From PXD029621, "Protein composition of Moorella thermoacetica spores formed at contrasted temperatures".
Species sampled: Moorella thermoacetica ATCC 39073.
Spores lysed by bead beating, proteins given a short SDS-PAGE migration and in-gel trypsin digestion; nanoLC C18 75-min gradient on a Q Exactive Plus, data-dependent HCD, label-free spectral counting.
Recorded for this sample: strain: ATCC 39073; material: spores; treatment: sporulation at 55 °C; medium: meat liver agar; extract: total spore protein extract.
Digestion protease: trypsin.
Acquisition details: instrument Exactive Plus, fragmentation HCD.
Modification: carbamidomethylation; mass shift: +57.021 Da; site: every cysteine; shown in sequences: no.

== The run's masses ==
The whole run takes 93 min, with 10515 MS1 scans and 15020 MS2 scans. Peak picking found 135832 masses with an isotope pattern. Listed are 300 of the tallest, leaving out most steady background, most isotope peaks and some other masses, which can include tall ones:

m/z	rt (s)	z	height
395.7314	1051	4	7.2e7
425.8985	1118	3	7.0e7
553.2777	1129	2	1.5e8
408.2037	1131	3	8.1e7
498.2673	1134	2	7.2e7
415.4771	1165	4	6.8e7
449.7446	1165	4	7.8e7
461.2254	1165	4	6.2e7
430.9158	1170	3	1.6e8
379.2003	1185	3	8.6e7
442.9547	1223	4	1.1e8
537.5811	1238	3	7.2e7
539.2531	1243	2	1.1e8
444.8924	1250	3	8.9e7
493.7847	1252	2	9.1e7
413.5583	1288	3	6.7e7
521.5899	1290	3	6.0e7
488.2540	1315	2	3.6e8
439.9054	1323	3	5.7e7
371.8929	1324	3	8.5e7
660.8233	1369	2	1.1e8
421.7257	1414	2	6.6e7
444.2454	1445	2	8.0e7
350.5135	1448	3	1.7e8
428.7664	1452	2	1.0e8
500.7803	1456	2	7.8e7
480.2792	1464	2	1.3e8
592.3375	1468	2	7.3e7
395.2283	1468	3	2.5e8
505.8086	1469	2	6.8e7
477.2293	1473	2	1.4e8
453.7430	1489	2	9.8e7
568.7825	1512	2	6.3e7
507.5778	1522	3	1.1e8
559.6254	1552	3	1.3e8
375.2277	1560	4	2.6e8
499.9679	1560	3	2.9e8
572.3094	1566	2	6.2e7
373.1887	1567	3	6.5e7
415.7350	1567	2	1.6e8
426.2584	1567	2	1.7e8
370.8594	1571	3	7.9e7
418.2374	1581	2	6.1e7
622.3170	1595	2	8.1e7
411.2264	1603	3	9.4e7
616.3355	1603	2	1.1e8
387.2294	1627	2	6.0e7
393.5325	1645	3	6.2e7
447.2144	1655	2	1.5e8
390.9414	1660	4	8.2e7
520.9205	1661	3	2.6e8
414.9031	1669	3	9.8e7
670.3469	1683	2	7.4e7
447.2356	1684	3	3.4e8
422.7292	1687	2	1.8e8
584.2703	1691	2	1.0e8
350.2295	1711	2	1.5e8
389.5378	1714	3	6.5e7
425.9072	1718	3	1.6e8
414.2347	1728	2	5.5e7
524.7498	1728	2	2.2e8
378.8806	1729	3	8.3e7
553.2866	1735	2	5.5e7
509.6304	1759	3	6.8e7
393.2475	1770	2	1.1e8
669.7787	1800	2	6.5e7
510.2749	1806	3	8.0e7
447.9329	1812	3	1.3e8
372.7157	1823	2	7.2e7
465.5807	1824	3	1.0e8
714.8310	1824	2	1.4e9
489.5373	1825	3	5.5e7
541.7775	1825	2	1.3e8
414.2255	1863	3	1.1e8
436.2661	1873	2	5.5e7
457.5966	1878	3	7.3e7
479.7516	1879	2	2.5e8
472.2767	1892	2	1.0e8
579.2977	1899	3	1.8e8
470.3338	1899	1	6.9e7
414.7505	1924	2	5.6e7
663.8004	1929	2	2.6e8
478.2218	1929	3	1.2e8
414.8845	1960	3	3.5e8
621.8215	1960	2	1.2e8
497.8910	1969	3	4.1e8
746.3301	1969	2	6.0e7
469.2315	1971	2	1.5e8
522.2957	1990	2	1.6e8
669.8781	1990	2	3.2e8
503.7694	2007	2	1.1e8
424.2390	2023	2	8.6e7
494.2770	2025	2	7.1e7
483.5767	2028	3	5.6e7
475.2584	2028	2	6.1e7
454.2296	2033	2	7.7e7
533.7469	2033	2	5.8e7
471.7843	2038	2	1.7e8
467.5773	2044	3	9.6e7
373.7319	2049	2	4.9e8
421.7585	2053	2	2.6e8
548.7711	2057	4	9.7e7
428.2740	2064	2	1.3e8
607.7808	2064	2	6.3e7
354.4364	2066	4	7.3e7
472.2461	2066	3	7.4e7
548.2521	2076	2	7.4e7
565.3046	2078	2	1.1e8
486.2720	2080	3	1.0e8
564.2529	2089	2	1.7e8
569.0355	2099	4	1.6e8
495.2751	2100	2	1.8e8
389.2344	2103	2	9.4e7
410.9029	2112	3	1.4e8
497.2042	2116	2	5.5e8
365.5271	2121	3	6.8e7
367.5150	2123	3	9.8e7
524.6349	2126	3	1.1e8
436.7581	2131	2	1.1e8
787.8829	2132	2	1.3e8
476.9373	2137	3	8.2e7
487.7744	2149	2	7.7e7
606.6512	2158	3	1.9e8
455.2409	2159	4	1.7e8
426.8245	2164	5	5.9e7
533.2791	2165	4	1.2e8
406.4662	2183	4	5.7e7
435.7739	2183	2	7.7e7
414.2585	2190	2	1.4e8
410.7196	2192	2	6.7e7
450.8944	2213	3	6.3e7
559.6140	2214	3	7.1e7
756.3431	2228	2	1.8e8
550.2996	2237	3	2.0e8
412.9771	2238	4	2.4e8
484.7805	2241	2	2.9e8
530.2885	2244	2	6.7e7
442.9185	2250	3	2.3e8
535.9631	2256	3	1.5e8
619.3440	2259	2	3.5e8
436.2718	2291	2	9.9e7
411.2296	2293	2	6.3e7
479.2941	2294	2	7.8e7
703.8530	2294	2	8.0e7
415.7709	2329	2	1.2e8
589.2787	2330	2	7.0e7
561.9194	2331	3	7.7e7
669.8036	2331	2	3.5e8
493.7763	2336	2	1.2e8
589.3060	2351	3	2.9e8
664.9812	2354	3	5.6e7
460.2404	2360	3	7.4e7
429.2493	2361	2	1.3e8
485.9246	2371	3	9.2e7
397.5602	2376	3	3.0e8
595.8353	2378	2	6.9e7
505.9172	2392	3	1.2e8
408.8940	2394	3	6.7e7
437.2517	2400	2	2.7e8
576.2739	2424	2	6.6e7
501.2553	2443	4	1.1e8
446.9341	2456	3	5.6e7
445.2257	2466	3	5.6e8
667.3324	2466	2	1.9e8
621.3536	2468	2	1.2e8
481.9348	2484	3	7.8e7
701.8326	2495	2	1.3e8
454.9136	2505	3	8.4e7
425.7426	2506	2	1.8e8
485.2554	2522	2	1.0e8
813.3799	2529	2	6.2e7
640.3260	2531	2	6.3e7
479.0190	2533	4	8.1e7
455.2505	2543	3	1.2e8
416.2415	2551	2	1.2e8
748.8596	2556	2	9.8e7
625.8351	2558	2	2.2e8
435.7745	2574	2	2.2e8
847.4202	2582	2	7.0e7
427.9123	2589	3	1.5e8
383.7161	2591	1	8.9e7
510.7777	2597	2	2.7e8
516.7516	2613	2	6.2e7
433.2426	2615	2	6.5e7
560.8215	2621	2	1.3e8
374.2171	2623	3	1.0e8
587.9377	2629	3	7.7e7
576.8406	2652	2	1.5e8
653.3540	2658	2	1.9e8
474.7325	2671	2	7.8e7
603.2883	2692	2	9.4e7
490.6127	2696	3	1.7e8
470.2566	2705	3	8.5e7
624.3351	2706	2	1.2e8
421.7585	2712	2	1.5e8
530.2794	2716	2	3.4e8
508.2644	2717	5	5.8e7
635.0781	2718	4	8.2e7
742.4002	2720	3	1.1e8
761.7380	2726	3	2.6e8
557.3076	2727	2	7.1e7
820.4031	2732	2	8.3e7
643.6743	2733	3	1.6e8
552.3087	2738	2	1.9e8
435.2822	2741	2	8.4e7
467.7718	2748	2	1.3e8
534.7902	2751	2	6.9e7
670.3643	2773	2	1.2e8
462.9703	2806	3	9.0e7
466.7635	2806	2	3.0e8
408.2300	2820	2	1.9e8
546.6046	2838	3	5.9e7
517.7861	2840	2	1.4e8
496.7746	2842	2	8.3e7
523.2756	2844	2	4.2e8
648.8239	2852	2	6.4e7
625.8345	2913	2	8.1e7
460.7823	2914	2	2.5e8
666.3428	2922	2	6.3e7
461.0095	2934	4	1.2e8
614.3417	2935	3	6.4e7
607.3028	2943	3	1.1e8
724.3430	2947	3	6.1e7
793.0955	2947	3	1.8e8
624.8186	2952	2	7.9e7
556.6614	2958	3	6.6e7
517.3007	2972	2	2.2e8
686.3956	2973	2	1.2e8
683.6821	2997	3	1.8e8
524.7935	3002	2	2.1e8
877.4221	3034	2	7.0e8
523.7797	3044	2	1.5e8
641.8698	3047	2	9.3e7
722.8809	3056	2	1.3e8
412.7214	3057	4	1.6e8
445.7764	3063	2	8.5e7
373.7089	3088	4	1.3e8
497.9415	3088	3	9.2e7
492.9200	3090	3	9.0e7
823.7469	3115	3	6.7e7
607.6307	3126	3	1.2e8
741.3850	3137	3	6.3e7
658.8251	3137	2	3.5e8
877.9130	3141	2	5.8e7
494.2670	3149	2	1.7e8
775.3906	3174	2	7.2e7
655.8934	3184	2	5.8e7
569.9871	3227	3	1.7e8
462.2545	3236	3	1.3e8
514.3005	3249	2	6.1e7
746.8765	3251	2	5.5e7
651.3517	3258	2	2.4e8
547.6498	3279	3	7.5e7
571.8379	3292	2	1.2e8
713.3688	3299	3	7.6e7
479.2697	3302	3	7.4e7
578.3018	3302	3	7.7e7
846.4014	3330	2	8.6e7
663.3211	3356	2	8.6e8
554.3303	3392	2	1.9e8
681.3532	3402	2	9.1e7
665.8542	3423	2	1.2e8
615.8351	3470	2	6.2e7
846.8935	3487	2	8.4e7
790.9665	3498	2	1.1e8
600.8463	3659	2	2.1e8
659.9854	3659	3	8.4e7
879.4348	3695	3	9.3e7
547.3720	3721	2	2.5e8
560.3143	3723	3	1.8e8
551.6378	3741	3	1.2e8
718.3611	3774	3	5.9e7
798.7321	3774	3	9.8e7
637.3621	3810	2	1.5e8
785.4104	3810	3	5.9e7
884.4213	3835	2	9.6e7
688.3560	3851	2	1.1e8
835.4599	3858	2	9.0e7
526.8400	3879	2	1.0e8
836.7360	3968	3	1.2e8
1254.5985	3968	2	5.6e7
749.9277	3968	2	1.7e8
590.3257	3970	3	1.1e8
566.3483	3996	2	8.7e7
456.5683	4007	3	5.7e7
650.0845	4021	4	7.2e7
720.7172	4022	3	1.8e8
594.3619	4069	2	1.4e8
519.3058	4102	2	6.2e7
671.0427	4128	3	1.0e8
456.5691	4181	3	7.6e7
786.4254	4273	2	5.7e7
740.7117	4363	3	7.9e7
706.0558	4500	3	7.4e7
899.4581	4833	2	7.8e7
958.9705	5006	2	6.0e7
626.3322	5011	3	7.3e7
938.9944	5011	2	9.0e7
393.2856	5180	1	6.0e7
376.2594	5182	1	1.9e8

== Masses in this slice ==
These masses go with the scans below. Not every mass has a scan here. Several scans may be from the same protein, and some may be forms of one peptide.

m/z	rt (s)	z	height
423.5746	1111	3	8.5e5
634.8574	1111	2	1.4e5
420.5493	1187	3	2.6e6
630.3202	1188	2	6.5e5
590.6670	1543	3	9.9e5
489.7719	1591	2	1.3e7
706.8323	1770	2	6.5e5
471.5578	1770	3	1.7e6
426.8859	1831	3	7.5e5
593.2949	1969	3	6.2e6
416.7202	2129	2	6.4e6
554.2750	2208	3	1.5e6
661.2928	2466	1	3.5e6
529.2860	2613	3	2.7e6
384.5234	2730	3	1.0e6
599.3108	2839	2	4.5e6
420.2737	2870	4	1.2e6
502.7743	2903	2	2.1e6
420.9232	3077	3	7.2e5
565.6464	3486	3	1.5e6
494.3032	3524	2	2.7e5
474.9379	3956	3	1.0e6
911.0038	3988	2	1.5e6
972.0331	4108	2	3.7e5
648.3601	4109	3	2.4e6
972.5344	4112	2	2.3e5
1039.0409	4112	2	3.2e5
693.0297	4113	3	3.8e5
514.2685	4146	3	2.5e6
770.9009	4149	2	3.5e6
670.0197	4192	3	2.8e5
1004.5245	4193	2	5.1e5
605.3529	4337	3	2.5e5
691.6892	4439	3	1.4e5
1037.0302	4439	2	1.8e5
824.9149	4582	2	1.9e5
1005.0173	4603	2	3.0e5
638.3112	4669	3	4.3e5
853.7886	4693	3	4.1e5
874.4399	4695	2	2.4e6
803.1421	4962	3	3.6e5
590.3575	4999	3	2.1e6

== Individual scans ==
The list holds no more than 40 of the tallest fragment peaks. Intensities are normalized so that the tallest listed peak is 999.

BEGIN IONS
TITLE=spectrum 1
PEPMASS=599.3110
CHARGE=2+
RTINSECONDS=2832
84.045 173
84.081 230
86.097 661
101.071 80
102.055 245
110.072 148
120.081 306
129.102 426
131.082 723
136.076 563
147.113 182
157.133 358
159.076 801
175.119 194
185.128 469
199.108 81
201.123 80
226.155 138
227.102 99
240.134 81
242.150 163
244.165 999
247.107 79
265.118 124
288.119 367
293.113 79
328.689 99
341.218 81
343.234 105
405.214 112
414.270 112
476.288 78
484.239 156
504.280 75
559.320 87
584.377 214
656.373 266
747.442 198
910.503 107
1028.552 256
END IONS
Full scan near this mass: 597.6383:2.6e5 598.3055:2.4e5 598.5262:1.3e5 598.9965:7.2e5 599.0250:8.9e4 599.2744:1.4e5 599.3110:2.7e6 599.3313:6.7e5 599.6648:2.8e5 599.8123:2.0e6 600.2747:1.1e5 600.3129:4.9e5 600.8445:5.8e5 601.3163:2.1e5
Peptide: SAEYYGIAVPK (confidence 99%)
From: Amino acid ABC transporter substrate-binding protein, PAAT family (Moth_1126, Q2RJE9)
Assigned peaks:
mz,ion
84.045,imm E-H2O
84.081,imm K-NH3
86.097,imm L/I
102.055,imm E
129.102,y1-H2O+
131.082,a2+
136.076,imm Y
147.113,y1+
157.133,IA-CO internal
159.076,b2+
185.128,IA internal
226.155,y2-H2O+
242.150,GIA internal
244.165,y2+
265.118,EY-CO internal
288.119,b3+
293.113,EY internal
341.218,GIAV internal
343.234,y3+
405.214,YGIA internal
414.270,y4+
584.377,y6+
747.442,y7+
910.503,y8+

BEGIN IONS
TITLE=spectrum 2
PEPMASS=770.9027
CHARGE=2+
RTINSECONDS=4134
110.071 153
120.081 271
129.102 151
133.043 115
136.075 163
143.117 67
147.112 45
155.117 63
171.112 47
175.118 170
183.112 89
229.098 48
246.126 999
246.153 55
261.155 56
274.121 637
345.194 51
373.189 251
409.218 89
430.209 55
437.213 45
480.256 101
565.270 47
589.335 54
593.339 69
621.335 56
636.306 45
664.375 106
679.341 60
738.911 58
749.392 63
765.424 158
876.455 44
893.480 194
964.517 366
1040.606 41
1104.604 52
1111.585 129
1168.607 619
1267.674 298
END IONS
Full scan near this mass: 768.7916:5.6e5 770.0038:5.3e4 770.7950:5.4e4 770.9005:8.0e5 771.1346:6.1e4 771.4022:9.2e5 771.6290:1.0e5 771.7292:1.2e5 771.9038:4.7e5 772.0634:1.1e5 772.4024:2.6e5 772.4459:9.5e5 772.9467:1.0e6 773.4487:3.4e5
Peptide: CLVGFAQTALAYAR (confidence 99%)
From: Uncharacterized protein (Moth_0505, Q2RL54)
Assigned peaks:
mz,ion
120.081,imm F
133.043,a1+
136.075,imm Y
175.118,y1+
246.126,a2+
246.153,y2+
274.121,b2+
345.194,a3+
373.189,b3+
409.218,y3+
430.209,b4+
480.256,y4+
593.339,y5+
664.375,y6+
765.424,y7+
876.455,y8-NH3+
893.480,y8+
964.517,y9+
1111.585,y10+
1168.607,y11+
1267.674,y12+

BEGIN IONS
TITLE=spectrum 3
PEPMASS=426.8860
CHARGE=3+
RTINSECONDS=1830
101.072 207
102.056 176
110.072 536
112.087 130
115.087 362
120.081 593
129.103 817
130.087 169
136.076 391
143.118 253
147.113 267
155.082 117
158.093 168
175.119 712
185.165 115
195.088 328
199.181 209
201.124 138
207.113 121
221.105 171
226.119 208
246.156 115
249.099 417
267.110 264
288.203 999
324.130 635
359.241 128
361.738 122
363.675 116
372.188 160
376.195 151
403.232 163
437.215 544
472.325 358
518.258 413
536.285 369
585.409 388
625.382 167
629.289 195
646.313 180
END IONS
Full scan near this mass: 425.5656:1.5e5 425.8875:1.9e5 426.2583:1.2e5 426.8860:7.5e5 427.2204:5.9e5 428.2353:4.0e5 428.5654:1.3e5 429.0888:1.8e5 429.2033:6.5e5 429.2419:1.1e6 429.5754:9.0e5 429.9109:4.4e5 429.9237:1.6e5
Peptide: GHELVPQDDLR (confidence 99%)
From: Uncharacterized protein (Moth_0505, Q2RL54)
Assigned peaks:
mz,ion
101.072,imm Q
102.056,imm E
110.072,imm H
112.087,imm R-NH3
158.093,y1-NH3+
175.119,y1+
195.088,b2+
226.119,PQ internal
249.099,HE-H2O internal
267.110,HE internal
288.203,y2+
324.130,b3+
363.675,y6-NH3++
372.188,y6++
403.232,y3+
437.215,b4+
518.258,y4+
536.285,b5+
629.289,y5-NH3+
646.313,y5+

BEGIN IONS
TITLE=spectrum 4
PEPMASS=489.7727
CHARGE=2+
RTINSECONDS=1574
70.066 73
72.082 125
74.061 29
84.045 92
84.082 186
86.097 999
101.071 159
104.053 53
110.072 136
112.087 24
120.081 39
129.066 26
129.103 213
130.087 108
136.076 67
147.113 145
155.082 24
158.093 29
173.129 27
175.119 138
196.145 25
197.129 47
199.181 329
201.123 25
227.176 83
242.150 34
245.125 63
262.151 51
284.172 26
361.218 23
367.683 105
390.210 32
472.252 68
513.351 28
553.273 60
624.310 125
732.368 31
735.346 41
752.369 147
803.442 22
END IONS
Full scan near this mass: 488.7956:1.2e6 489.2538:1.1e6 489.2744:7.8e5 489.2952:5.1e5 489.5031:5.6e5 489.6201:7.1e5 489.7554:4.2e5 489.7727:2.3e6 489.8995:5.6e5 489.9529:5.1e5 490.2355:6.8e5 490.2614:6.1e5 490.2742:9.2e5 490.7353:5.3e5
Peptide: LLQAYQSR (confidence 99%)
From: Uncharacterized protein (Moth_0505, Q2RL54)
Assigned peaks:
mz,ion
84.045,imm Q-NH3
86.097,imm L/I
101.071,imm Q
112.087,imm R-NH3
136.076,imm Y
158.093,y1-NH3+
175.119,y1+
199.181,a2+
227.176,b2+
242.150,LQ internal
245.125,y2-NH3+
262.151,y2+
367.683,y6-H2O++
390.210,y3+
553.273,y4+
624.310,y5+
735.346,y6-NH3+
752.369,y6+

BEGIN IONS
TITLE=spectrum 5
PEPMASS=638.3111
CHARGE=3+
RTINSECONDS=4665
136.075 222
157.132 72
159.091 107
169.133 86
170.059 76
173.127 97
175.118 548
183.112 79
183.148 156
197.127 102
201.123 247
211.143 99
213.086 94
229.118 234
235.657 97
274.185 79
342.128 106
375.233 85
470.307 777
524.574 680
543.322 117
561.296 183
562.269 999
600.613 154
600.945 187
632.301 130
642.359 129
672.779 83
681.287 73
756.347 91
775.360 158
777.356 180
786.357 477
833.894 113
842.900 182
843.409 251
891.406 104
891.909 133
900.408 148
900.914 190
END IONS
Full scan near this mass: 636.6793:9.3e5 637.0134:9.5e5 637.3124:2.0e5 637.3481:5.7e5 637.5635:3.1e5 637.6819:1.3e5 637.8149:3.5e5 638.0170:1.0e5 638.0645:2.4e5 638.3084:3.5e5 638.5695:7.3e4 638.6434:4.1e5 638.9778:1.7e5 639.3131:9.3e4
Peptide: none found

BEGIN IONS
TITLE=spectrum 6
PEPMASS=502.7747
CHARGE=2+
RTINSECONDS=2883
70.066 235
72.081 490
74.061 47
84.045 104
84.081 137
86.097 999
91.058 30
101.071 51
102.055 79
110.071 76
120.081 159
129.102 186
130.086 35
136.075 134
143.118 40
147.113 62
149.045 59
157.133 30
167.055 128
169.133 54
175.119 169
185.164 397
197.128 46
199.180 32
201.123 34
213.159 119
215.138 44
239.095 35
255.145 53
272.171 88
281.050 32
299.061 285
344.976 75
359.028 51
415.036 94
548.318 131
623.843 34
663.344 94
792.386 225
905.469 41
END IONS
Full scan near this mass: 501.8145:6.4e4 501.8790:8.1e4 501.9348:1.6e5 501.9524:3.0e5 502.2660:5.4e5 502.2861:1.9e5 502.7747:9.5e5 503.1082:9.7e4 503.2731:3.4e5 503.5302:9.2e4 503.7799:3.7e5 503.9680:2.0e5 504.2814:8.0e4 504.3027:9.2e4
Peptide: VLEDYLPR (confidence 99%)
From: GatB/Yqey (Moth_1214, Q2RJ61)
Assigned peaks:
mz,ion
70.066,imm P
72.081,imm V
84.045,imm E-H2O
86.097,imm L/I
102.055,imm E
136.075,imm Y
175.119,y1+
185.164,a2+
213.159,b2+
255.145,y2-NH3+
272.171,y2+
548.318,y4+
663.344,y5+
792.386,y6+
905.469,y7+

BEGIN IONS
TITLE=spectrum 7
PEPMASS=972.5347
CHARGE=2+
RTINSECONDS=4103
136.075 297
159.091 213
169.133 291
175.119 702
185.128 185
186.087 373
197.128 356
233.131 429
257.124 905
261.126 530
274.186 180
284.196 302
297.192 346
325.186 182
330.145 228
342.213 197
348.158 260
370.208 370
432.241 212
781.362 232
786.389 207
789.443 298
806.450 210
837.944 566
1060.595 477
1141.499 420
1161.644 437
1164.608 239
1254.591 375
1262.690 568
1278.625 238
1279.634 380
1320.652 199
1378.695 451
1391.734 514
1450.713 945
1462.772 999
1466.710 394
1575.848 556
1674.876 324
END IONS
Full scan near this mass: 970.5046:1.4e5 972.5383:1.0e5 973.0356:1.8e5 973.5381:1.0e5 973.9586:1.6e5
Peptide: GVLPAKVDLEDAVFN(+0.98)ISR (confidence 45%)
From: Homoserine kinase (thrB, Q2RIX1), if the peptide is right
Assigned peaks:
mz,ion
175.119,y1+
789.443,y7-H2O+
837.944,y15++
1164.608,y10+
1279.634,y11+
1378.695,y12+
1674.876,y15+

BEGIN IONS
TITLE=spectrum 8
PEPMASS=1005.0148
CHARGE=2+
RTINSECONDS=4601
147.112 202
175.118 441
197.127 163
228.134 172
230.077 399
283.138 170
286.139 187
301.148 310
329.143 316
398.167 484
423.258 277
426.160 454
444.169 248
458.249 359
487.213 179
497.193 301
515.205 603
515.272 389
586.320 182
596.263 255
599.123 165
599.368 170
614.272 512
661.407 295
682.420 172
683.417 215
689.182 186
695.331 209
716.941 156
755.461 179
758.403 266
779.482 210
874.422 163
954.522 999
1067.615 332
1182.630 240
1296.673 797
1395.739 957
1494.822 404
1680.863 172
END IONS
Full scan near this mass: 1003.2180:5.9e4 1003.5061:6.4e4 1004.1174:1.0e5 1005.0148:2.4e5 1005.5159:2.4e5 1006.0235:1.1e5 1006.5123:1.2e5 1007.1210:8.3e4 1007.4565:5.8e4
Peptide: N(+0.98)GGVDAVVNDLPVTAYYIK (confidence 99%)
From: Amino acid ABC transporter substrate-binding protein, PAAT family (Moth_1126, Q2RJE9)
Assigned peaks:
mz,ion
147.112,y1+
197.127,PV internal
230.077,b3+
286.139,VDA internal
301.148,a4+
329.143,b4+
398.167,AYY internal
423.258,y3+
426.160,b5-H2O+
444.169,b5+
487.213,a6+
497.193,b6-H2O+
515.205,b6+
586.320,y4+
596.263,b7-H2O+
614.272,b7+
695.331,b8-H2O+
758.403,y6+
954.522,y8+
1067.615,y9+
1182.630,y10+
1296.673,y11+
1395.739,y12+
1494.822,y13+
1680.863,y15+

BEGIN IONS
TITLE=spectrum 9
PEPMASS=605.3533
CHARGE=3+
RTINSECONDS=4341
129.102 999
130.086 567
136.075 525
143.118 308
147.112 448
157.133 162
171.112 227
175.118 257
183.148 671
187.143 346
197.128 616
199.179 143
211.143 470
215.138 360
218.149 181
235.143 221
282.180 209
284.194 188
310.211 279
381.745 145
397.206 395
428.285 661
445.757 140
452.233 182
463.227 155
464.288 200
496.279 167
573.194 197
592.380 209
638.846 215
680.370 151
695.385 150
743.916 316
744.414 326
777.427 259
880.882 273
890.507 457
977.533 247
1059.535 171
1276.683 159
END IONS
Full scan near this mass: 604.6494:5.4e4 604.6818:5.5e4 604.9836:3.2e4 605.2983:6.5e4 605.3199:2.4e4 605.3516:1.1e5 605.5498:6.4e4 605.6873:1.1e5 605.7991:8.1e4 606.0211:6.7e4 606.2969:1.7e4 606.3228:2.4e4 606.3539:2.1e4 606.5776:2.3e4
Peptide: LTLPLADLSPLHDPLAK (confidence 99%)
From: Helicase-like protein (Moth_0640, Q2RKS1)
Assigned peaks:
mz,ion
129.102,y1-H2O+
130.086,y1-NH3+
147.112,y1+
183.148,LP-CO internal
187.143,a2+
197.128,b2-H2O+
211.143,LP internal
215.138,b2+
218.149,y2+
282.180,PLA internal
310.211,b3-H2O+
397.206,PLAD internal
428.285,y4+
445.757,y8++
463.227,PLHD internal
496.279,y14+++
638.846,y12++
680.370,y6+
695.385,y13++
743.916,y14++
744.414,y14++ 13C
890.507,y8+
977.533,y9+
1276.683,y12+

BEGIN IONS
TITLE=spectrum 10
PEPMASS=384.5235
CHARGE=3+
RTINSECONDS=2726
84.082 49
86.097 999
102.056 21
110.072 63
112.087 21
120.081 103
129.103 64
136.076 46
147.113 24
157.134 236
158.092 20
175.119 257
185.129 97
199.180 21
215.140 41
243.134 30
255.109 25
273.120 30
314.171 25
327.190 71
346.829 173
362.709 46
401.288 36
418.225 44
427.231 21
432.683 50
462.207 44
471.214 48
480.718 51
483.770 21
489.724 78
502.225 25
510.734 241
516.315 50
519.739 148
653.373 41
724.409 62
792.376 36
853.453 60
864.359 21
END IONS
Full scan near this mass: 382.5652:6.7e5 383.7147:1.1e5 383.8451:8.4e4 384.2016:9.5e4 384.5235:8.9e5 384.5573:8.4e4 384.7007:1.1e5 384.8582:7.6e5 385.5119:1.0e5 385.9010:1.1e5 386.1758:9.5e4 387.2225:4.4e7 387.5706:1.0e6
Peptide: not identified

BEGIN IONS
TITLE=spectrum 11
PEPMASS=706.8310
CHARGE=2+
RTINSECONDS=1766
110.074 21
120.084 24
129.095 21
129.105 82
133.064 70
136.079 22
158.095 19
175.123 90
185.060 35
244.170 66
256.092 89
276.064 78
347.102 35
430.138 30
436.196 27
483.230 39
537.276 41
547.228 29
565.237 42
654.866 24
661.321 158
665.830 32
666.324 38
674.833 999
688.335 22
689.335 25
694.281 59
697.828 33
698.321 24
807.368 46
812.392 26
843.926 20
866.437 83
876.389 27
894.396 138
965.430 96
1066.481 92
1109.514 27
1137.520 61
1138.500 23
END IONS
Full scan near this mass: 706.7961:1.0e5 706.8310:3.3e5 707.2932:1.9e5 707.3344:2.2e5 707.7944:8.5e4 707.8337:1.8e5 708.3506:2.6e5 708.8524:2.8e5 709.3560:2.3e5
Peptide: M(+15.99)RQDSLEQFSR (confidence 90%)
From: GatB/Yqey (Moth_1214, Q2RJ61)
Assigned peaks:
mz,ion
158.095,y1-NH3+
483.230,b4-CH4SO+
537.276,y4+
547.228,b4+
666.324,y5+
674.833,precursor-CH4SO++
697.828,precursor-H2O++
698.321,precursor-NH3++
812.392,b7-CH4SO+
866.437,y7+
876.389,b7+
1109.514,y9+

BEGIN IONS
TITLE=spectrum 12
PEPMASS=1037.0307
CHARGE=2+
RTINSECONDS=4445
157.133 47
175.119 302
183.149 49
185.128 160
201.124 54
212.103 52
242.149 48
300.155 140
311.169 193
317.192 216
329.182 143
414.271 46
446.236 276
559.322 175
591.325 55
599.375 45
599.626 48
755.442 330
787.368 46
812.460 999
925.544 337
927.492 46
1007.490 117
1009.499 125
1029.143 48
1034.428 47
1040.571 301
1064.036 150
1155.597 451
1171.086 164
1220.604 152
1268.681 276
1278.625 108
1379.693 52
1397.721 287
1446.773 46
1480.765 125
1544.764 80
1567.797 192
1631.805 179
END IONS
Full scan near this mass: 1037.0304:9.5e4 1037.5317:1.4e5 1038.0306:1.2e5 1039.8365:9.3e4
Peptide: LAGSLSM(+15.99)ELDDIGPVIEAAR (confidence 99%)
From: Sulfonate/nitrate transport system ATP-binding protein (Moth_0414, Q2RLE4)
Assigned peaks:
mz,ion
157.133,a2+
175.119,y1+
185.128,b2+
201.124,SL internal
242.149,b3+
311.169,b4-H2O+
317.192,y3+
329.182,b4+
446.236,y4+
559.322,y5+
755.442,y7+
787.368,b8-H2O+
812.460,y8+
925.544,y9+
1040.571,y10+
1155.597,y11+
1268.681,y12+
1397.721,y13+
1480.765,y14-CH4SO+
1544.764,y14+
1567.797,y15-CH4SO+
1631.805,y15+

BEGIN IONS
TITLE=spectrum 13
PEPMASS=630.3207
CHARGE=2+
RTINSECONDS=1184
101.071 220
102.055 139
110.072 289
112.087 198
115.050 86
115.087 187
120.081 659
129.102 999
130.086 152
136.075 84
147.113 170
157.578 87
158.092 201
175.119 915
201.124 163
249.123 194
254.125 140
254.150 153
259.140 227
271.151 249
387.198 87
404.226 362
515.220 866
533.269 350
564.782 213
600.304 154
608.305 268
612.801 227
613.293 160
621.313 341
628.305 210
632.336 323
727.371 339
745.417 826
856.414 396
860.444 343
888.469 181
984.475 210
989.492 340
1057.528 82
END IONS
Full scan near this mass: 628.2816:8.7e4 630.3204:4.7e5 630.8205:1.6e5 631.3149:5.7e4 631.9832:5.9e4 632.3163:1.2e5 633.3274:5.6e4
Peptide: GGREDLVEQTR (confidence 99%)
From: GatB/Yqey (Moth_1214, Q2RJ61)
Assigned peaks:
mz,ion
101.071,imm Q
102.055,imm E
112.087,imm R-NH3
115.050,b2+
158.092,y1-NH3+
175.119,y1+
254.125,b3-NH3+
259.140,y2-NH3+
271.151,b3+
387.198,y3-NH3+
404.226,y3+
515.220,b5+
533.269,y4+
564.782,y9-NH3++
621.313,precursor-H2O++
628.305,b6+
632.336,y5+
727.371,b7+
745.417,y6+
856.414,b8+
860.444,y7+
984.475,b9+
989.492,y8+

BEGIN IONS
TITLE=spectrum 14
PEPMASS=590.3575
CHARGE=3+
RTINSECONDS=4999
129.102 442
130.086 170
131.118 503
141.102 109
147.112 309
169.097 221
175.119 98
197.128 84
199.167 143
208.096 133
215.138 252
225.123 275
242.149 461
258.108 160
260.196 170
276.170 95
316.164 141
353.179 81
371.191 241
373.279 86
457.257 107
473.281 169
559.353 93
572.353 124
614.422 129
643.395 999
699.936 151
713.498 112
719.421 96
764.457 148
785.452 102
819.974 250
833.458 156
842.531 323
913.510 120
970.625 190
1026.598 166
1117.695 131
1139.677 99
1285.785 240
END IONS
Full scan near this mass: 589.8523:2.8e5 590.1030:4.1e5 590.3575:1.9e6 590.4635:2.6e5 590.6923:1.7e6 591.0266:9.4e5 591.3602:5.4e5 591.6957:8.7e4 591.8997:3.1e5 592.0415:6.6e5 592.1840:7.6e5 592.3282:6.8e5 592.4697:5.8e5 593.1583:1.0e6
Peptide: LQELPAFKEVLQLIK (confidence 99%)
From: Sulfonate/nitrate transport system ATP-binding protein (Moth_0414, Q2RLE4)
Assigned peaks:
mz,ion
129.102,y1-H2O+
130.086,y1-NH3+
141.102,PA-CO internal
147.112,y1+
169.097,PA internal
225.123,b2-NH3+
242.149,b2+
258.108,QE internal
260.196,y2+
276.170,FK internal
316.164,PAF internal
353.179,b3-H2O+
371.191,b3+
373.279,y3+
559.353,y9++
614.422,y5+
643.395,y11++
699.936,y12++
764.457,y13++
819.974,y14-NH3++
842.531,y7+
970.625,y8+
1117.695,y9+
1285.785,y11+

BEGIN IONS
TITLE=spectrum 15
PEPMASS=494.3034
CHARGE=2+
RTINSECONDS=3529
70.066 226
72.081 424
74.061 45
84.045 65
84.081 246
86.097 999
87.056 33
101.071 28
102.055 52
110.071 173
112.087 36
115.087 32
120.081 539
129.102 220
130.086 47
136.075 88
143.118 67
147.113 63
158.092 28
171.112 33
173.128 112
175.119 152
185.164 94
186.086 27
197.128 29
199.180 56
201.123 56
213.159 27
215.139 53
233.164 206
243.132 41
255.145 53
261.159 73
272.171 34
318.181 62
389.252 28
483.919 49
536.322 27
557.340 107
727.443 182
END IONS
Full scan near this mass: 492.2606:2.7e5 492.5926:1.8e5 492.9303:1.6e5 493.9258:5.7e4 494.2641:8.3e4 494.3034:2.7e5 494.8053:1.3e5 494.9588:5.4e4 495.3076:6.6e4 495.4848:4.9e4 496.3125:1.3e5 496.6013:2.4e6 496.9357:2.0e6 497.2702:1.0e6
Peptide: FLGIATLPR (confidence 99%)
From: Stage 0 sporulation protein A homolog (Moth_2113, Q2RGN4)
Assigned peaks:
mz,ion
70.066,imm P
74.061,imm T
86.097,imm L/I
112.087,imm R-NH3
120.081,imm F
143.118,LG-CO internal
158.092,y1-NH3+
171.112,LG internal
175.119,y1+
197.128,TL-H2O internal
215.139,TL internal
233.164,a2+
255.145,y2-NH3+
261.159,b2+
272.171,y2+
318.181,b3+
557.340,y5+
727.443,y7+

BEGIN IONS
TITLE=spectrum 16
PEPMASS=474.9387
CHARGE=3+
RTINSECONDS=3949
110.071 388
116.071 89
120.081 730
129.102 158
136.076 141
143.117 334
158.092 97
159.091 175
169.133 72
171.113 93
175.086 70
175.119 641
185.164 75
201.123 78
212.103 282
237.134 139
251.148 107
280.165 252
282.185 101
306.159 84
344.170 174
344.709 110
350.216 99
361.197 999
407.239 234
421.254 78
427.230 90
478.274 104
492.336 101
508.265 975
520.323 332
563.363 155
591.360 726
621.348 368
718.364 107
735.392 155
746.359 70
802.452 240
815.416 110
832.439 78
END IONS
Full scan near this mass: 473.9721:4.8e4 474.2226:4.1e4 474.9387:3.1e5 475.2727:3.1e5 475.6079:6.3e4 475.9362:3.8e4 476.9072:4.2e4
Peptide: GLVHLAPNLFWR (confidence 99%)
From: Glucokinase (Moth_0832, Q2RK90)
Assigned peaks:
mz,ion
110.071,imm H
120.081,imm F
143.117,a2+
158.092,y1-NH3+
159.091,imm W
171.113,b2+
175.119,y1+
212.103,PN internal
237.134,VH internal
251.148,HL internal
344.170,y2-NH3+
344.709,b7++
350.216,LVH internal
361.197,y2+
407.239,b4+
421.254,VHLA internal
508.265,y3+
520.323,b5+
563.363,a6+
591.360,b6+
621.348,y4+
718.364,y5-NH3+
735.392,y5+
802.452,b8+
815.416,y6-NH3+
832.439,y6+

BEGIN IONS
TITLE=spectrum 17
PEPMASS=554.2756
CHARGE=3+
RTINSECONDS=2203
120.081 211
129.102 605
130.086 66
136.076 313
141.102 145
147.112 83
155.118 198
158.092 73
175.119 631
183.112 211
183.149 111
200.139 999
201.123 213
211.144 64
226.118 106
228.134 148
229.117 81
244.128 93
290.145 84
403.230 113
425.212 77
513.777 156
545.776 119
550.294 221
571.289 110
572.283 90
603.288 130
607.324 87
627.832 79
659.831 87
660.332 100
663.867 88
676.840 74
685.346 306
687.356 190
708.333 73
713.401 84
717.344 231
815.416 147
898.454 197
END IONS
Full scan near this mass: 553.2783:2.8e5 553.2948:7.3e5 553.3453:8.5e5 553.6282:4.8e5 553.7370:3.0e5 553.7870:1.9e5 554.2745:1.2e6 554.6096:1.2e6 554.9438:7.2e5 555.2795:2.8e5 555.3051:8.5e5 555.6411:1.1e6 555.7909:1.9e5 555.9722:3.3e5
Peptide: NIDLDKM(+15.99)QHFIDR (confidence 99%)
From: Uncharacterized protein (Moth_0505, Q2RL54)
Assigned peaks:
mz,ion
120.081,imm F
158.092,y1-NH3+
175.119,y1+
200.139,a2+
201.123,ID-CO internal
228.134,b2+
229.117,ID internal
244.128,DK internal
290.145,y2+
403.230,y3+
513.777,y8-CH4SO++
545.776,y8++
550.294,y4+
571.289,y9-CH4SO++
603.288,y9++
627.832,y10-CH4SO++
659.831,y10++
660.332,y10++ 13C
685.346,y11-CH4SO++
687.356,y5+
708.333,y11-H2O++
717.344,y11++
815.416,y6+
898.454,y7-CH4SO+

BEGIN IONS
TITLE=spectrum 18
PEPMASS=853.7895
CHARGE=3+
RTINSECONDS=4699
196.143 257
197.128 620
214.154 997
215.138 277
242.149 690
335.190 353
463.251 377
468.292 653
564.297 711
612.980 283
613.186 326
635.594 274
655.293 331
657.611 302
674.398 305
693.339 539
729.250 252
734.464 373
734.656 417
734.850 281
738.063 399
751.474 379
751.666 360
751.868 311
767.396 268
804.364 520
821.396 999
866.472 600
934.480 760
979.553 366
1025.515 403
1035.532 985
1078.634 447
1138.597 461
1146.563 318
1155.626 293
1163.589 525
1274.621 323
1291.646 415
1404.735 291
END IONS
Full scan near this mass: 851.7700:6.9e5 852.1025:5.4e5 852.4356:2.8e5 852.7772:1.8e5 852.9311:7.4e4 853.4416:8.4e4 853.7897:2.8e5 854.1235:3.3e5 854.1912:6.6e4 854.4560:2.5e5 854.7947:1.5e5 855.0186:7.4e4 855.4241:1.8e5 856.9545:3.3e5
Peptide: QLTEAELKEIIQQTIQETGATSK (confidence 99%)
From: GatB/Yqey (Moth_1214, Q2RJ61)
Assigned peaks:
mz,ion
197.128,LT-H2O internal
214.154,a2+
215.138,LT internal
242.149,b2+
335.190,y3+
463.251,y5+
564.297,y6+
655.293,b6-NH3+
693.339,y7+
767.396,b7-H2O+
804.364,y8-NH3+
821.396,y8+
934.480,y9+
1025.515,b9-NH3+
1035.532,y10+
1138.597,b10-NH3+
1146.563,y11-NH3+
1155.626,b10+
1163.589,y11+
1274.621,y12-NH3+
1291.646,y12+
1404.735,y13+

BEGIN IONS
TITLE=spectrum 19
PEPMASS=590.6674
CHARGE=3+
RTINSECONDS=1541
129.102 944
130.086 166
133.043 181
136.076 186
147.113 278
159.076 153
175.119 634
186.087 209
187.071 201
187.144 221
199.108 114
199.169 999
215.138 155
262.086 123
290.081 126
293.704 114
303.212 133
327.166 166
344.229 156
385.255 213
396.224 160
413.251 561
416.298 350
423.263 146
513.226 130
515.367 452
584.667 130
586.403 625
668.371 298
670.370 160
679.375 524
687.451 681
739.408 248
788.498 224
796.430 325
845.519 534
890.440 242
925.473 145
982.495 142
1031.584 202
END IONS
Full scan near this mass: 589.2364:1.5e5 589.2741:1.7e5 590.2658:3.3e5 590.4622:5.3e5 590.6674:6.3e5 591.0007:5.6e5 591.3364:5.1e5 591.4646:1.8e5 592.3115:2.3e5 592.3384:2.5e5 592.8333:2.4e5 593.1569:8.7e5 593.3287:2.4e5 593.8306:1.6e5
Peptide: KGQVPTGAGEGTTAVLKR (confidence 99%)
From: Glucokinase (Moth_0832, Q2RK90)
Assigned peaks:
mz,ion
159.076,TG internal
175.119,y1+
186.087,GQ internal
187.071,GE internal
199.108,PT internal
293.704,y5++
303.212,y2+
327.166,PTGA internal
344.229,y6++
385.255,a4+
396.224,b4-NH3+
413.251,b4+
416.298,y3+
423.263,y8++
513.226,PTGAGE internal
515.367,y4+
584.667,precursor-H2O+++
586.403,y5+
668.371,b7+
670.370,y14-H2O++
679.375,y14++
687.451,y6+
739.408,b8+
788.498,y7+
796.430,b9+
845.519,y8+
925.473,b10+
982.495,b11+
1031.584,y10+

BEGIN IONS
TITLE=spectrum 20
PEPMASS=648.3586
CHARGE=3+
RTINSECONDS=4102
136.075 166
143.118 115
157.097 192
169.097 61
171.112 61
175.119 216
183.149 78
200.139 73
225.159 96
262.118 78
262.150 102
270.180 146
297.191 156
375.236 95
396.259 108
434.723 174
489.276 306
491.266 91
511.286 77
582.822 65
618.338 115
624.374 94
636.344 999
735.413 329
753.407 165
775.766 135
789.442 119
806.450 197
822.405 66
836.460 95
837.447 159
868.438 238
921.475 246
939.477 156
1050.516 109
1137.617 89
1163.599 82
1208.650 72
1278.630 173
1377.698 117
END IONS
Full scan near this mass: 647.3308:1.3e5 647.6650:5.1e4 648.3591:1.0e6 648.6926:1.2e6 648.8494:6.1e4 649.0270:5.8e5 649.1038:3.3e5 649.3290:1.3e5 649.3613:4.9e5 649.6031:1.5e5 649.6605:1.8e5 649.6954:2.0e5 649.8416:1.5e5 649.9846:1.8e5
Peptide: GVLPAKVDLEDAVFNISR (confidence 99%)
From: Homoserine kinase (thrB, Q2RIX1)
Assigned peaks:
mz,ion
143.118,AV-CO internal
157.097,b2+
169.097,PA internal
171.112,AV internal
175.119,y1+
200.139,AK internal
262.118,FN internal
262.150,y2+
270.180,b3+
297.191,PAK internal
375.236,y3+
396.259,PAKV internal
489.276,y4+
511.286,PAKVD internal
618.338,y5-H2O+
624.374,PAKVDL internal
636.344,y5+
735.413,y6+
753.407,y13++
806.450,y7+
837.447,y15++
921.475,y8+
1050.516,y9+
1137.617,b11+
1163.599,y10+
1208.650,b12+
1278.630,y11+
1377.698,y12+

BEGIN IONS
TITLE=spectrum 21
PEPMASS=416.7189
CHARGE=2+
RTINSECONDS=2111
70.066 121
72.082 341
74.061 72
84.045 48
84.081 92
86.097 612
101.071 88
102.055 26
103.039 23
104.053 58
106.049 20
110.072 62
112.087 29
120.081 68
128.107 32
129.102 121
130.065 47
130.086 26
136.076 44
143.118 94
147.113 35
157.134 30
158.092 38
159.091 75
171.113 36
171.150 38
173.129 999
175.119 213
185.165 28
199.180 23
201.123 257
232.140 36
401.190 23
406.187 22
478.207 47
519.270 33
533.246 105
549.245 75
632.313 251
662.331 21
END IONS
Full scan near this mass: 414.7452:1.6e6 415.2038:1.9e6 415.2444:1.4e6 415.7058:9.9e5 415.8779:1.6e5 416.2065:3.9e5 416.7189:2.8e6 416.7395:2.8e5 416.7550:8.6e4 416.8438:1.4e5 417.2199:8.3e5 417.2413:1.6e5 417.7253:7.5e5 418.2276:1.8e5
Peptide: TVVDWGR (confidence 95%)
From: Sulfonate/nitrate transport system ATP-binding protein (Moth_0414, Q2RLE4)
Assigned peaks:
mz,ion
72.082,imm V
74.061,a1+
112.087,imm R-NH3
158.092,y1-NH3+
159.091,imm W
173.129,a2+
175.119,y1+
201.123,b2+
232.140,y2+
401.190,y3-NH3+
533.246,y4+
632.313,y5+

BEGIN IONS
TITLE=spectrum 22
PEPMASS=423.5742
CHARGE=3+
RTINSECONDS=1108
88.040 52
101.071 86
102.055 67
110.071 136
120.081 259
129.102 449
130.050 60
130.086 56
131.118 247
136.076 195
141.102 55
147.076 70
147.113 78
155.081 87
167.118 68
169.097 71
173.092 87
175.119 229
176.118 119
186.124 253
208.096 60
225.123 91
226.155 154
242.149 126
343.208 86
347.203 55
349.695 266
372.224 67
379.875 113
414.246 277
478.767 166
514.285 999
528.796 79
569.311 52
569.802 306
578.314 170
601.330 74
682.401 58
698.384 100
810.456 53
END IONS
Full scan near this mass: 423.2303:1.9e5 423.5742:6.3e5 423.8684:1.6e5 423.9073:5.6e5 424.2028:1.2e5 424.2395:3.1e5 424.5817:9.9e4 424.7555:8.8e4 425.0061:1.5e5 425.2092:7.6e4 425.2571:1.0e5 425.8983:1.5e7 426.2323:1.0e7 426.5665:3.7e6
Peptide: LQAEGATVRPAR (confidence 99%)
From: 16S rRNA (cytosine(967)-C(5))-methyltransferase (Moth_0900, Q2RK22)
Assigned peaks:
mz,ion
101.071,imm Q
102.055,imm E
141.102,PA-CO internal
155.081,AT-H2O internal
169.097,PA internal
173.092,AT internal
175.119,y1+
225.123,b2-NH3+
242.149,b2+
343.208,y3+
414.246,y8++
478.767,y9++
514.285,y10++
569.311,y11-H2O++
569.802,y11-NH3++
578.314,y11++
682.401,y6-NH3+
810.456,y8-NH3+

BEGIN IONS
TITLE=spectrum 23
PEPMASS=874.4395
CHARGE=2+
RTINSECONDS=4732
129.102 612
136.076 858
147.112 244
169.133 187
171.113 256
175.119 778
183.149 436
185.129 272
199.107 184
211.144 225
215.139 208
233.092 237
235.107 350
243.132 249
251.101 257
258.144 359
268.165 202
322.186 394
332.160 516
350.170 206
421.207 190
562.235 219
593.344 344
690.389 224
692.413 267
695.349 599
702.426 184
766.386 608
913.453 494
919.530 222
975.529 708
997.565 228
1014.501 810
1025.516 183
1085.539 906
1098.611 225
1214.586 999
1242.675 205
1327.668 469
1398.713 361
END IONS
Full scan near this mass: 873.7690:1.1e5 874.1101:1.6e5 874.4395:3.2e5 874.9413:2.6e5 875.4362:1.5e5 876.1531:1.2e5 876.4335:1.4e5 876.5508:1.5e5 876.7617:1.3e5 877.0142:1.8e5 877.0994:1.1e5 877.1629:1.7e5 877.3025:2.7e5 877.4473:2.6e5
Peptide: YSVALEATFAPFEFR (confidence 99%)
From: Amino acid ABC transporter substrate-binding protein, PAAT family (Moth_1126, Q2RJE9)
Assigned peaks:
mz,ion
136.076,imm Y
171.113,VA internal
175.119,y1+
185.129,AL internal
215.139,LE-CO internal
233.092,b2-H2O+
243.132,LE internal
251.101,b2+
258.144,SVA internal
322.186,y2+
332.160,b3-H2O+
350.170,b3+
421.207,b4+
695.349,y5+
766.386,y6+
913.453,y7+
1014.501,y8+
1085.539,y9+
1214.586,y10+
1327.668,y11+
1398.713,y12+

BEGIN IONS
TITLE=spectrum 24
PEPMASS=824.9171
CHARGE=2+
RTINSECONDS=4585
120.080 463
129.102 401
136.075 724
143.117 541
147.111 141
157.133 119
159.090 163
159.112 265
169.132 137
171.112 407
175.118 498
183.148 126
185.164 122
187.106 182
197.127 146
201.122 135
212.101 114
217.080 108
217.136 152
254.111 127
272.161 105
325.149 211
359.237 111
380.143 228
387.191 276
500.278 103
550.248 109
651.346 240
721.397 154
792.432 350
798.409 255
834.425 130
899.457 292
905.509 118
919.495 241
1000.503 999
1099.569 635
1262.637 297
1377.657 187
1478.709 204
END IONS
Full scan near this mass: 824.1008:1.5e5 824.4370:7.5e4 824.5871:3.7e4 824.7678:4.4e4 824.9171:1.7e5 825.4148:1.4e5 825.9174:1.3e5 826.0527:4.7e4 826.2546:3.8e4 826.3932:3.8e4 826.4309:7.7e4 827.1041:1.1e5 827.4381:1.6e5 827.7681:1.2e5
Peptide: AVTDYVTTFYELAR (confidence 99%)
From: Helicase-like protein (Moth_0640, Q2RKS1)
Assigned peaks:
mz,ion
120.080,imm F
136.075,imm Y
143.117,a2+
171.112,b2+
175.118,y1+
201.122,VT internal
217.080,TD internal
272.161,b3+
359.237,y3+
380.143,TDY internal
550.248,b5+
651.346,y5+
798.409,y6+
899.457,y7+
1000.503,y8+
1099.569,y9+
1262.637,y10+
1377.657,y11+
1478.709,y12+

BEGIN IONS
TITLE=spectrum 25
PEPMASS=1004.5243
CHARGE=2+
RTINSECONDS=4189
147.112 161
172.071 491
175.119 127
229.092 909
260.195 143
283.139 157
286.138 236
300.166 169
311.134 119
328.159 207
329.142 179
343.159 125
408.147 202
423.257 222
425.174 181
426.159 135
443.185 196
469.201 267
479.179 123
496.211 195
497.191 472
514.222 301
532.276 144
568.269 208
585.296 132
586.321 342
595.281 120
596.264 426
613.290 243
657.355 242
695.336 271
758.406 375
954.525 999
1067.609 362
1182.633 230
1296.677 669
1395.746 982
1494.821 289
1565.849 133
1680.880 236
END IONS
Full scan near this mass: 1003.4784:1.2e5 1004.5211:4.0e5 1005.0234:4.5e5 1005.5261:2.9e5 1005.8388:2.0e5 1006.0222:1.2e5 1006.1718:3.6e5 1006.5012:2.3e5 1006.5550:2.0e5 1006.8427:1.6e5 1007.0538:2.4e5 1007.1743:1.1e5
Relative to scan 8, this peptide measures about 0.98 Da lighter. Recurring here: scan 8's y6+, y8+, y9+, y10+, y11+, y12+, y13+ and y15+. Moved by the same mass: scan 8's b3+ to 229.092, b4+ to 328.159, b5+ to 443.185, b6+ to 514.222, b7+ to 613.290.
Peptide: NGGVDAVVNDLPVTAYYIK (confidence 99%)
From: Amino acid ABC transporter substrate-binding protein, PAAT family (Moth_1126, Q2RJE9)
Assigned peaks:
mz,ion
147.112,y1+
172.071,b2+
229.092,b3+
260.195,y2+
286.138,VDA internal
300.166,a4+
311.134,b4-NH3+
328.159,b4+
329.142,VND internal
343.159,NDL internal
423.257,y3+
425.174,b5-H2O+
426.159,b5-NH3+
443.185,b5+
496.211,b6-H2O+
497.191,b6-NH3+
514.222,b6+
532.276,PVTAY internal
585.296,a7+
586.321,y4+
595.281,b7-H2O+
596.264,b7-NH3+
613.290,b7+
657.355,y5+
695.336,b8-NH3+
758.406,y6+
954.525,y8+
1067.609,y9+
1182.633,y10+
1296.677,y11+
1395.746,y12+
1494.821,y13+
1565.849,y14+
1680.880,y15+

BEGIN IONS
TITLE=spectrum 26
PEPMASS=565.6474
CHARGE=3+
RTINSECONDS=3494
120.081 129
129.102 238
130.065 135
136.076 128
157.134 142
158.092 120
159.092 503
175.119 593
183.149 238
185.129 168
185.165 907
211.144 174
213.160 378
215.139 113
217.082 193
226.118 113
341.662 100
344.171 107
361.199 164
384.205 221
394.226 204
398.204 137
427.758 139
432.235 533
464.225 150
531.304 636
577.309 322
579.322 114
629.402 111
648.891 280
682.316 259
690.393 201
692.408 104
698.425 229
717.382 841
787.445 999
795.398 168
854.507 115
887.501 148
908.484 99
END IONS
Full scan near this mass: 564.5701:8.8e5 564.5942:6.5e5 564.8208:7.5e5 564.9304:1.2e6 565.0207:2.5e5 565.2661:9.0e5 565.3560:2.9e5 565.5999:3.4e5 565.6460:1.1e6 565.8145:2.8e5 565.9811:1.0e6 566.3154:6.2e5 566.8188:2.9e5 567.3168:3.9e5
Peptide: unassigned

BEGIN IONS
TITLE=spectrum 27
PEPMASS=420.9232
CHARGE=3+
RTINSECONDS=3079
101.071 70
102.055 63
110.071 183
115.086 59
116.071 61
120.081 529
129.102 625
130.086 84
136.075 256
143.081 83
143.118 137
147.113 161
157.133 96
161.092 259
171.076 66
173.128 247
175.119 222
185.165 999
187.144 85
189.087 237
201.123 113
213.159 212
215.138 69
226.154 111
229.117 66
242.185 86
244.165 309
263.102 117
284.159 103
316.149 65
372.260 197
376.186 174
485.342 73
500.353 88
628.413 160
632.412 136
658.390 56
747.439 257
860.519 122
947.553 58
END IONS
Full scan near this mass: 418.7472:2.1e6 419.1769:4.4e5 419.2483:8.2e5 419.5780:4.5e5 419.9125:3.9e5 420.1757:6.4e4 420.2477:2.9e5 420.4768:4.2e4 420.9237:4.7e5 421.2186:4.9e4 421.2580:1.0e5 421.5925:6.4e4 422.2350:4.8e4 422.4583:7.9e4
Peptide: VITSLDFIKPK (confidence 99%)
From: Helicase-like protein (Moth_0640, Q2RKS1)
Assigned peaks:
mz,ion
120.081,imm F
129.102,y1-H2O+
130.086,y1-NH3+
147.113,y1+
161.092,TS-CO internal
171.076,TS-H2O internal
173.128,SL-CO internal
185.165,a2+
187.144,IT-CO internal
189.087,TS internal
201.123,SL internal
213.159,b2+
215.138,IT internal
226.154,y2-H2O+
229.117,LD internal
242.185,IK internal
244.165,y2+
263.102,DF internal
316.149,SLD internal
372.260,y3+
376.186,LDF internal
485.342,y4+
632.412,y5+
747.439,y6+
860.519,y7+
947.553,y8+

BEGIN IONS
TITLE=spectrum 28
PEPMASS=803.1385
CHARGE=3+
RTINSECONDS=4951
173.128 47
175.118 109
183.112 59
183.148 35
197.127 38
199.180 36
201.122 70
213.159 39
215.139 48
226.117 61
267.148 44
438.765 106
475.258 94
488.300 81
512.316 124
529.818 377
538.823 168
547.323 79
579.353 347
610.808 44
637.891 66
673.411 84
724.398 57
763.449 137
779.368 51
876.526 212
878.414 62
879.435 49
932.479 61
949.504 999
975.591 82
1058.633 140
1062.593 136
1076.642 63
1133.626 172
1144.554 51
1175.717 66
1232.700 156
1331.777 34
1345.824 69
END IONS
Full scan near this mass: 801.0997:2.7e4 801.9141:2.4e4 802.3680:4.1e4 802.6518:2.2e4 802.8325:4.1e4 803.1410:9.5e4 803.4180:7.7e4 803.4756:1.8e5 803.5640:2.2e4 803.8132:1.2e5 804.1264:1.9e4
Peptide: RLELPPGLVTVVAIPQFTLSTR (confidence 99%)
From: Homoserine kinase (thrB, Q2RIX1)
Assigned peaks:
mz,ion
173.128,VT-CO internal
175.118,y1+
183.112,VT-H2O internal
197.127,TL-H2O internal
201.122,VT internal
213.159,LV internal
215.139,TL internal
226.117,PQ internal
438.765,b8++
475.258,y8++
488.300,b9++
512.316,b4+
529.818,b10-H2O++
538.823,b10++
579.353,b11-H2O++
637.891,b12++
673.411,b13++
724.398,y6+
763.449,b7+
876.526,b8+
932.479,y8-NH3+
949.504,y8+
975.591,b9+
1058.633,b10-H2O+
1062.593,y9+
1076.642,b10+
1133.626,y10+
1175.717,b11+
1232.700,y11+
1331.777,y12+
1345.824,b13+

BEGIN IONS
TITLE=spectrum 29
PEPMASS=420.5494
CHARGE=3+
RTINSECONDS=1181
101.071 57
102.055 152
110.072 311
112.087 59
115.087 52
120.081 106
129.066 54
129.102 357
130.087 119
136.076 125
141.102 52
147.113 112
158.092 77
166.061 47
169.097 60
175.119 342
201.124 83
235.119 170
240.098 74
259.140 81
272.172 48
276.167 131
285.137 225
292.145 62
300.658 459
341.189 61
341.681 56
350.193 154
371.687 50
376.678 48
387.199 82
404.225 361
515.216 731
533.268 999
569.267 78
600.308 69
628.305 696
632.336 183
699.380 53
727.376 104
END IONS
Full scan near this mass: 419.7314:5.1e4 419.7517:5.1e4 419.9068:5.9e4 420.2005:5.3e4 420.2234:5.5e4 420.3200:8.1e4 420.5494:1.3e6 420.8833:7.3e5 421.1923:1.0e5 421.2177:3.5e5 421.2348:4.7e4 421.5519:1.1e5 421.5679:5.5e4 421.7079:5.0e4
The same neutral mass as scan 13, in a different charge state and at about the same time. Shared peaks include scan 13's b5+, b6+, b7+, y1+, y3+, y4+ and y5+.
Peptide: GGREDLVEQTR (confidence 99%)
From: GatB/Yqey (Moth_1214, Q2RJ61)
Assigned peaks:
mz,ion
101.071,imm Q
102.055,imm E
112.087,imm R-NH3
158.092,y1-NH3+
175.119,y1+
259.140,y2-NH3+
276.167,y2+
387.199,y3-NH3+
404.225,y3+
515.216,b5+
533.268,y4+
600.308,a6+
628.305,b6+
632.336,y5+
699.380,a7+
727.376,b7+

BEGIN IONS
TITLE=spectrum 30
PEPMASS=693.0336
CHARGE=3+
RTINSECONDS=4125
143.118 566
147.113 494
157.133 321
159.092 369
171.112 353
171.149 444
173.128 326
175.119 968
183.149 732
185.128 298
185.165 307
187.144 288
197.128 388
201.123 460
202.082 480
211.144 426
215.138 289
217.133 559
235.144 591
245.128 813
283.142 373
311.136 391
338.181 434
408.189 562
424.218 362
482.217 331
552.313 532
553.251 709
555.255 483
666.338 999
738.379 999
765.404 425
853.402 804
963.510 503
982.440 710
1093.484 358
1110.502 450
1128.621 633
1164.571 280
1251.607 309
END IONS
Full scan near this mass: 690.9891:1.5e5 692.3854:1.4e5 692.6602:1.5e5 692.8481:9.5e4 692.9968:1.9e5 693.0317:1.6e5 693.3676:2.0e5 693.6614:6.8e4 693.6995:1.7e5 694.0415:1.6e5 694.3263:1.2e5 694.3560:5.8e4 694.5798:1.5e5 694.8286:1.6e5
Peptide: EAGALAVTLSGSGPTVIAFCR (confidence 90%)
From: Homoserine kinase (thrB, Q2RIX1)
Assigned peaks:
mz,ion
175.119,y1+
202.082,GSG internal
311.136,b4-H2O+
424.218,b5-H2O+
482.217,y3+
553.251,y4+
666.338,y5+
765.404,y6+
963.510,y8+
1164.571,y11+
1251.607,y12+

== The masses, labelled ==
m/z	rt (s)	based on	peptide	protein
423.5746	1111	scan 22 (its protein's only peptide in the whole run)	LQAEGATVRPAR	16S rRNA (cytosine(967)-C(5))-methyltransferase (Q2RK22) (rests on one peptide)
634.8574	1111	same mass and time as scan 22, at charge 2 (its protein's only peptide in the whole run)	LQAEGATVRPAR	16S rRNA (cytosine(967)-C(5))-methyltransferase (Q2RK22) (rests on one peptide)
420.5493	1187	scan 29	GGREDLVEQTR	GatB/Yqey (Q2RJ61)
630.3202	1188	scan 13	GGREDLVEQTR	GatB/Yqey (Q2RJ61)
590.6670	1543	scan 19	KGQVPTGAGEGTTAVLKR	Glucokinase (Q2RK90)
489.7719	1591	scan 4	LLQAYQSR	Uncharacterized protein (Q2RL54)
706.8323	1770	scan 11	M(+15.99)RQDSLEQFSR	GatB/Yqey (Q2RJ61)
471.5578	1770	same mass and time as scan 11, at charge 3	M(+15.99)RQDSLEQFSR	GatB/Yqey (Q2RJ61)
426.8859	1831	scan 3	GHELVPQDDLR	Uncharacterized protein (Q2RL54)
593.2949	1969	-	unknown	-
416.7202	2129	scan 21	TVVDWGR	Sulfonate/nitrate transport system ATP-binding protein (Q2RLE4)
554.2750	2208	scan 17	NIDLDKM(+15.99)QHFIDR	Uncharacterized protein (Q2RL54)
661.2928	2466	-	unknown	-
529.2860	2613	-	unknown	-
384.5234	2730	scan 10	unknown	-
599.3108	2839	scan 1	SAEYYGIAVPK	Amino acid ABC transporter substrate-binding protein, PAAT family (Q2RJE9)
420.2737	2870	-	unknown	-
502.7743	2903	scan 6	VLEDYLPR	GatB/Yqey (Q2RJ61)
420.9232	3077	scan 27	VITSLDFIKPK	Helicase-like protein (Q2RKS1)
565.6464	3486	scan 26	unknown	-
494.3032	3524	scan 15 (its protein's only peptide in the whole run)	FLGIATLPR	Stage 0 sporulation protein A homolog (Q2RGN4) (rests on one peptide)
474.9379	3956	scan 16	GLVHLAPNLFWR	Glucokinase (Q2RK90)
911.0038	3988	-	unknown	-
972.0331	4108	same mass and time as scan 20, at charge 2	GVLPAKVDLEDAVFNISR	thrB
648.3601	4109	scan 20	GVLPAKVDLEDAVFNISR	thrB
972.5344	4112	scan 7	GVLPAKVDLEDAVFN(+0.98)ISR (only a guess)	thrB, if the peptide is right
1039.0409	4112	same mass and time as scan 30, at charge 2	EAGALAVTLSGSGPTVIAFCR	thrB
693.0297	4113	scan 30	EAGALAVTLSGSGPTVIAFCR	thrB
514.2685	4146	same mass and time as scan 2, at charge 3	CLVGFAQTALAYAR	Uncharacterized protein (Q2RL54)
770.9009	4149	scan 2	CLVGFAQTALAYAR	Uncharacterized protein (Q2RL54)
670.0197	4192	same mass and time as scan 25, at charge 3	NGGVDAVVNDLPVTAYYIK	Amino acid ABC transporter substrate-binding protein, PAAT family (Q2RJE9)
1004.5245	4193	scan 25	NGGVDAVVNDLPVTAYYIK	Amino acid ABC transporter substrate-binding protein, PAAT family (Q2RJE9)
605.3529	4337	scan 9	LTLPLADLSPLHDPLAK	Helicase-like protein (Q2RKS1)
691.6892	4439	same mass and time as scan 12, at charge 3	LAGSLSM(+15.99)ELDDIGPVIEAAR	Sulfonate/nitrate transport system ATP-binding protein (Q2RLE4)
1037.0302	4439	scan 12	LAGSLSM(+15.99)ELDDIGPVIEAAR	Sulfonate/nitrate transport system ATP-binding protein (Q2RLE4)
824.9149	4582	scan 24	AVTDYVTTFYELAR	Helicase-like protein (Q2RKS1)
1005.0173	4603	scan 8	N(+0.98)GGVDAVVNDLPVTAYYIK	Amino acid ABC transporter substrate-binding protein, PAAT family (Q2RJE9)
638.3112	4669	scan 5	unknown	-
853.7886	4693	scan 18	QLTEAELKEIIQQTIQETGATSK	GatB/Yqey (Q2RJ61)
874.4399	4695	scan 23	YSVALEATFAPFEFR	Amino acid ABC transporter substrate-binding protein, PAAT family (Q2RJE9)
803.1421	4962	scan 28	RLELPPGLVTVVAIPQFTLSTR	thrB
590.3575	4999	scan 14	LQELPAFKEVLQLIK	Sulfonate/nitrate transport system ATP-binding protein (Q2RLE4)

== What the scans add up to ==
- Scans 1, 8, 23 and 25: 3 peptides of Amino acid ABC transporter substrate-binding protein, PAAT family (Moth_1126, Q2RJE9). These scans cover residues 51-65, 195-213 and 227-237 of its 284 residues.
- Scans 2, 3, 4 and 17: 4 peptides of Uncharacterized protein (Moth_0505, Q2RL54). These scans cover residues 5-17, 33-46, 56-66 and 137-144 of its 147 residues.
- Scans 6, 11, 13, 18 and 29: 4 peptides of GatB/Yqey (Moth_1214, Q2RJ61). These scans cover residues 61-82 and 87-117 of its 150 residues.
- Scans 9, 24 and 27: 3 peptides of Helicase-like protein (Moth_0640, Q2RKS1). These scans cover residues 43-59, 200-210 and 361-374 of its 972 residues.
- Scans 12, 14 and 21: 3 peptides of Sulfonate/nitrate transport system ATP-binding protein (Moth_0414, Q2RLE4). These scans cover residues 21-40, 77-91 and 122-128 of its 148 residues.
- Scans 16 and 19: 2 peptides of Glucokinase (Moth_0832, Q2RK90). These scans cover residues 27-44 and 79-90 of its 315 residues.
- Scans 20, 28 and 30: 3 peptides of Homoserine kinase (thrB, Q2RIX1). These scans cover residues 153-174, 178-195 and 240-260 of its 296 residues. Scan 7 may belong here too.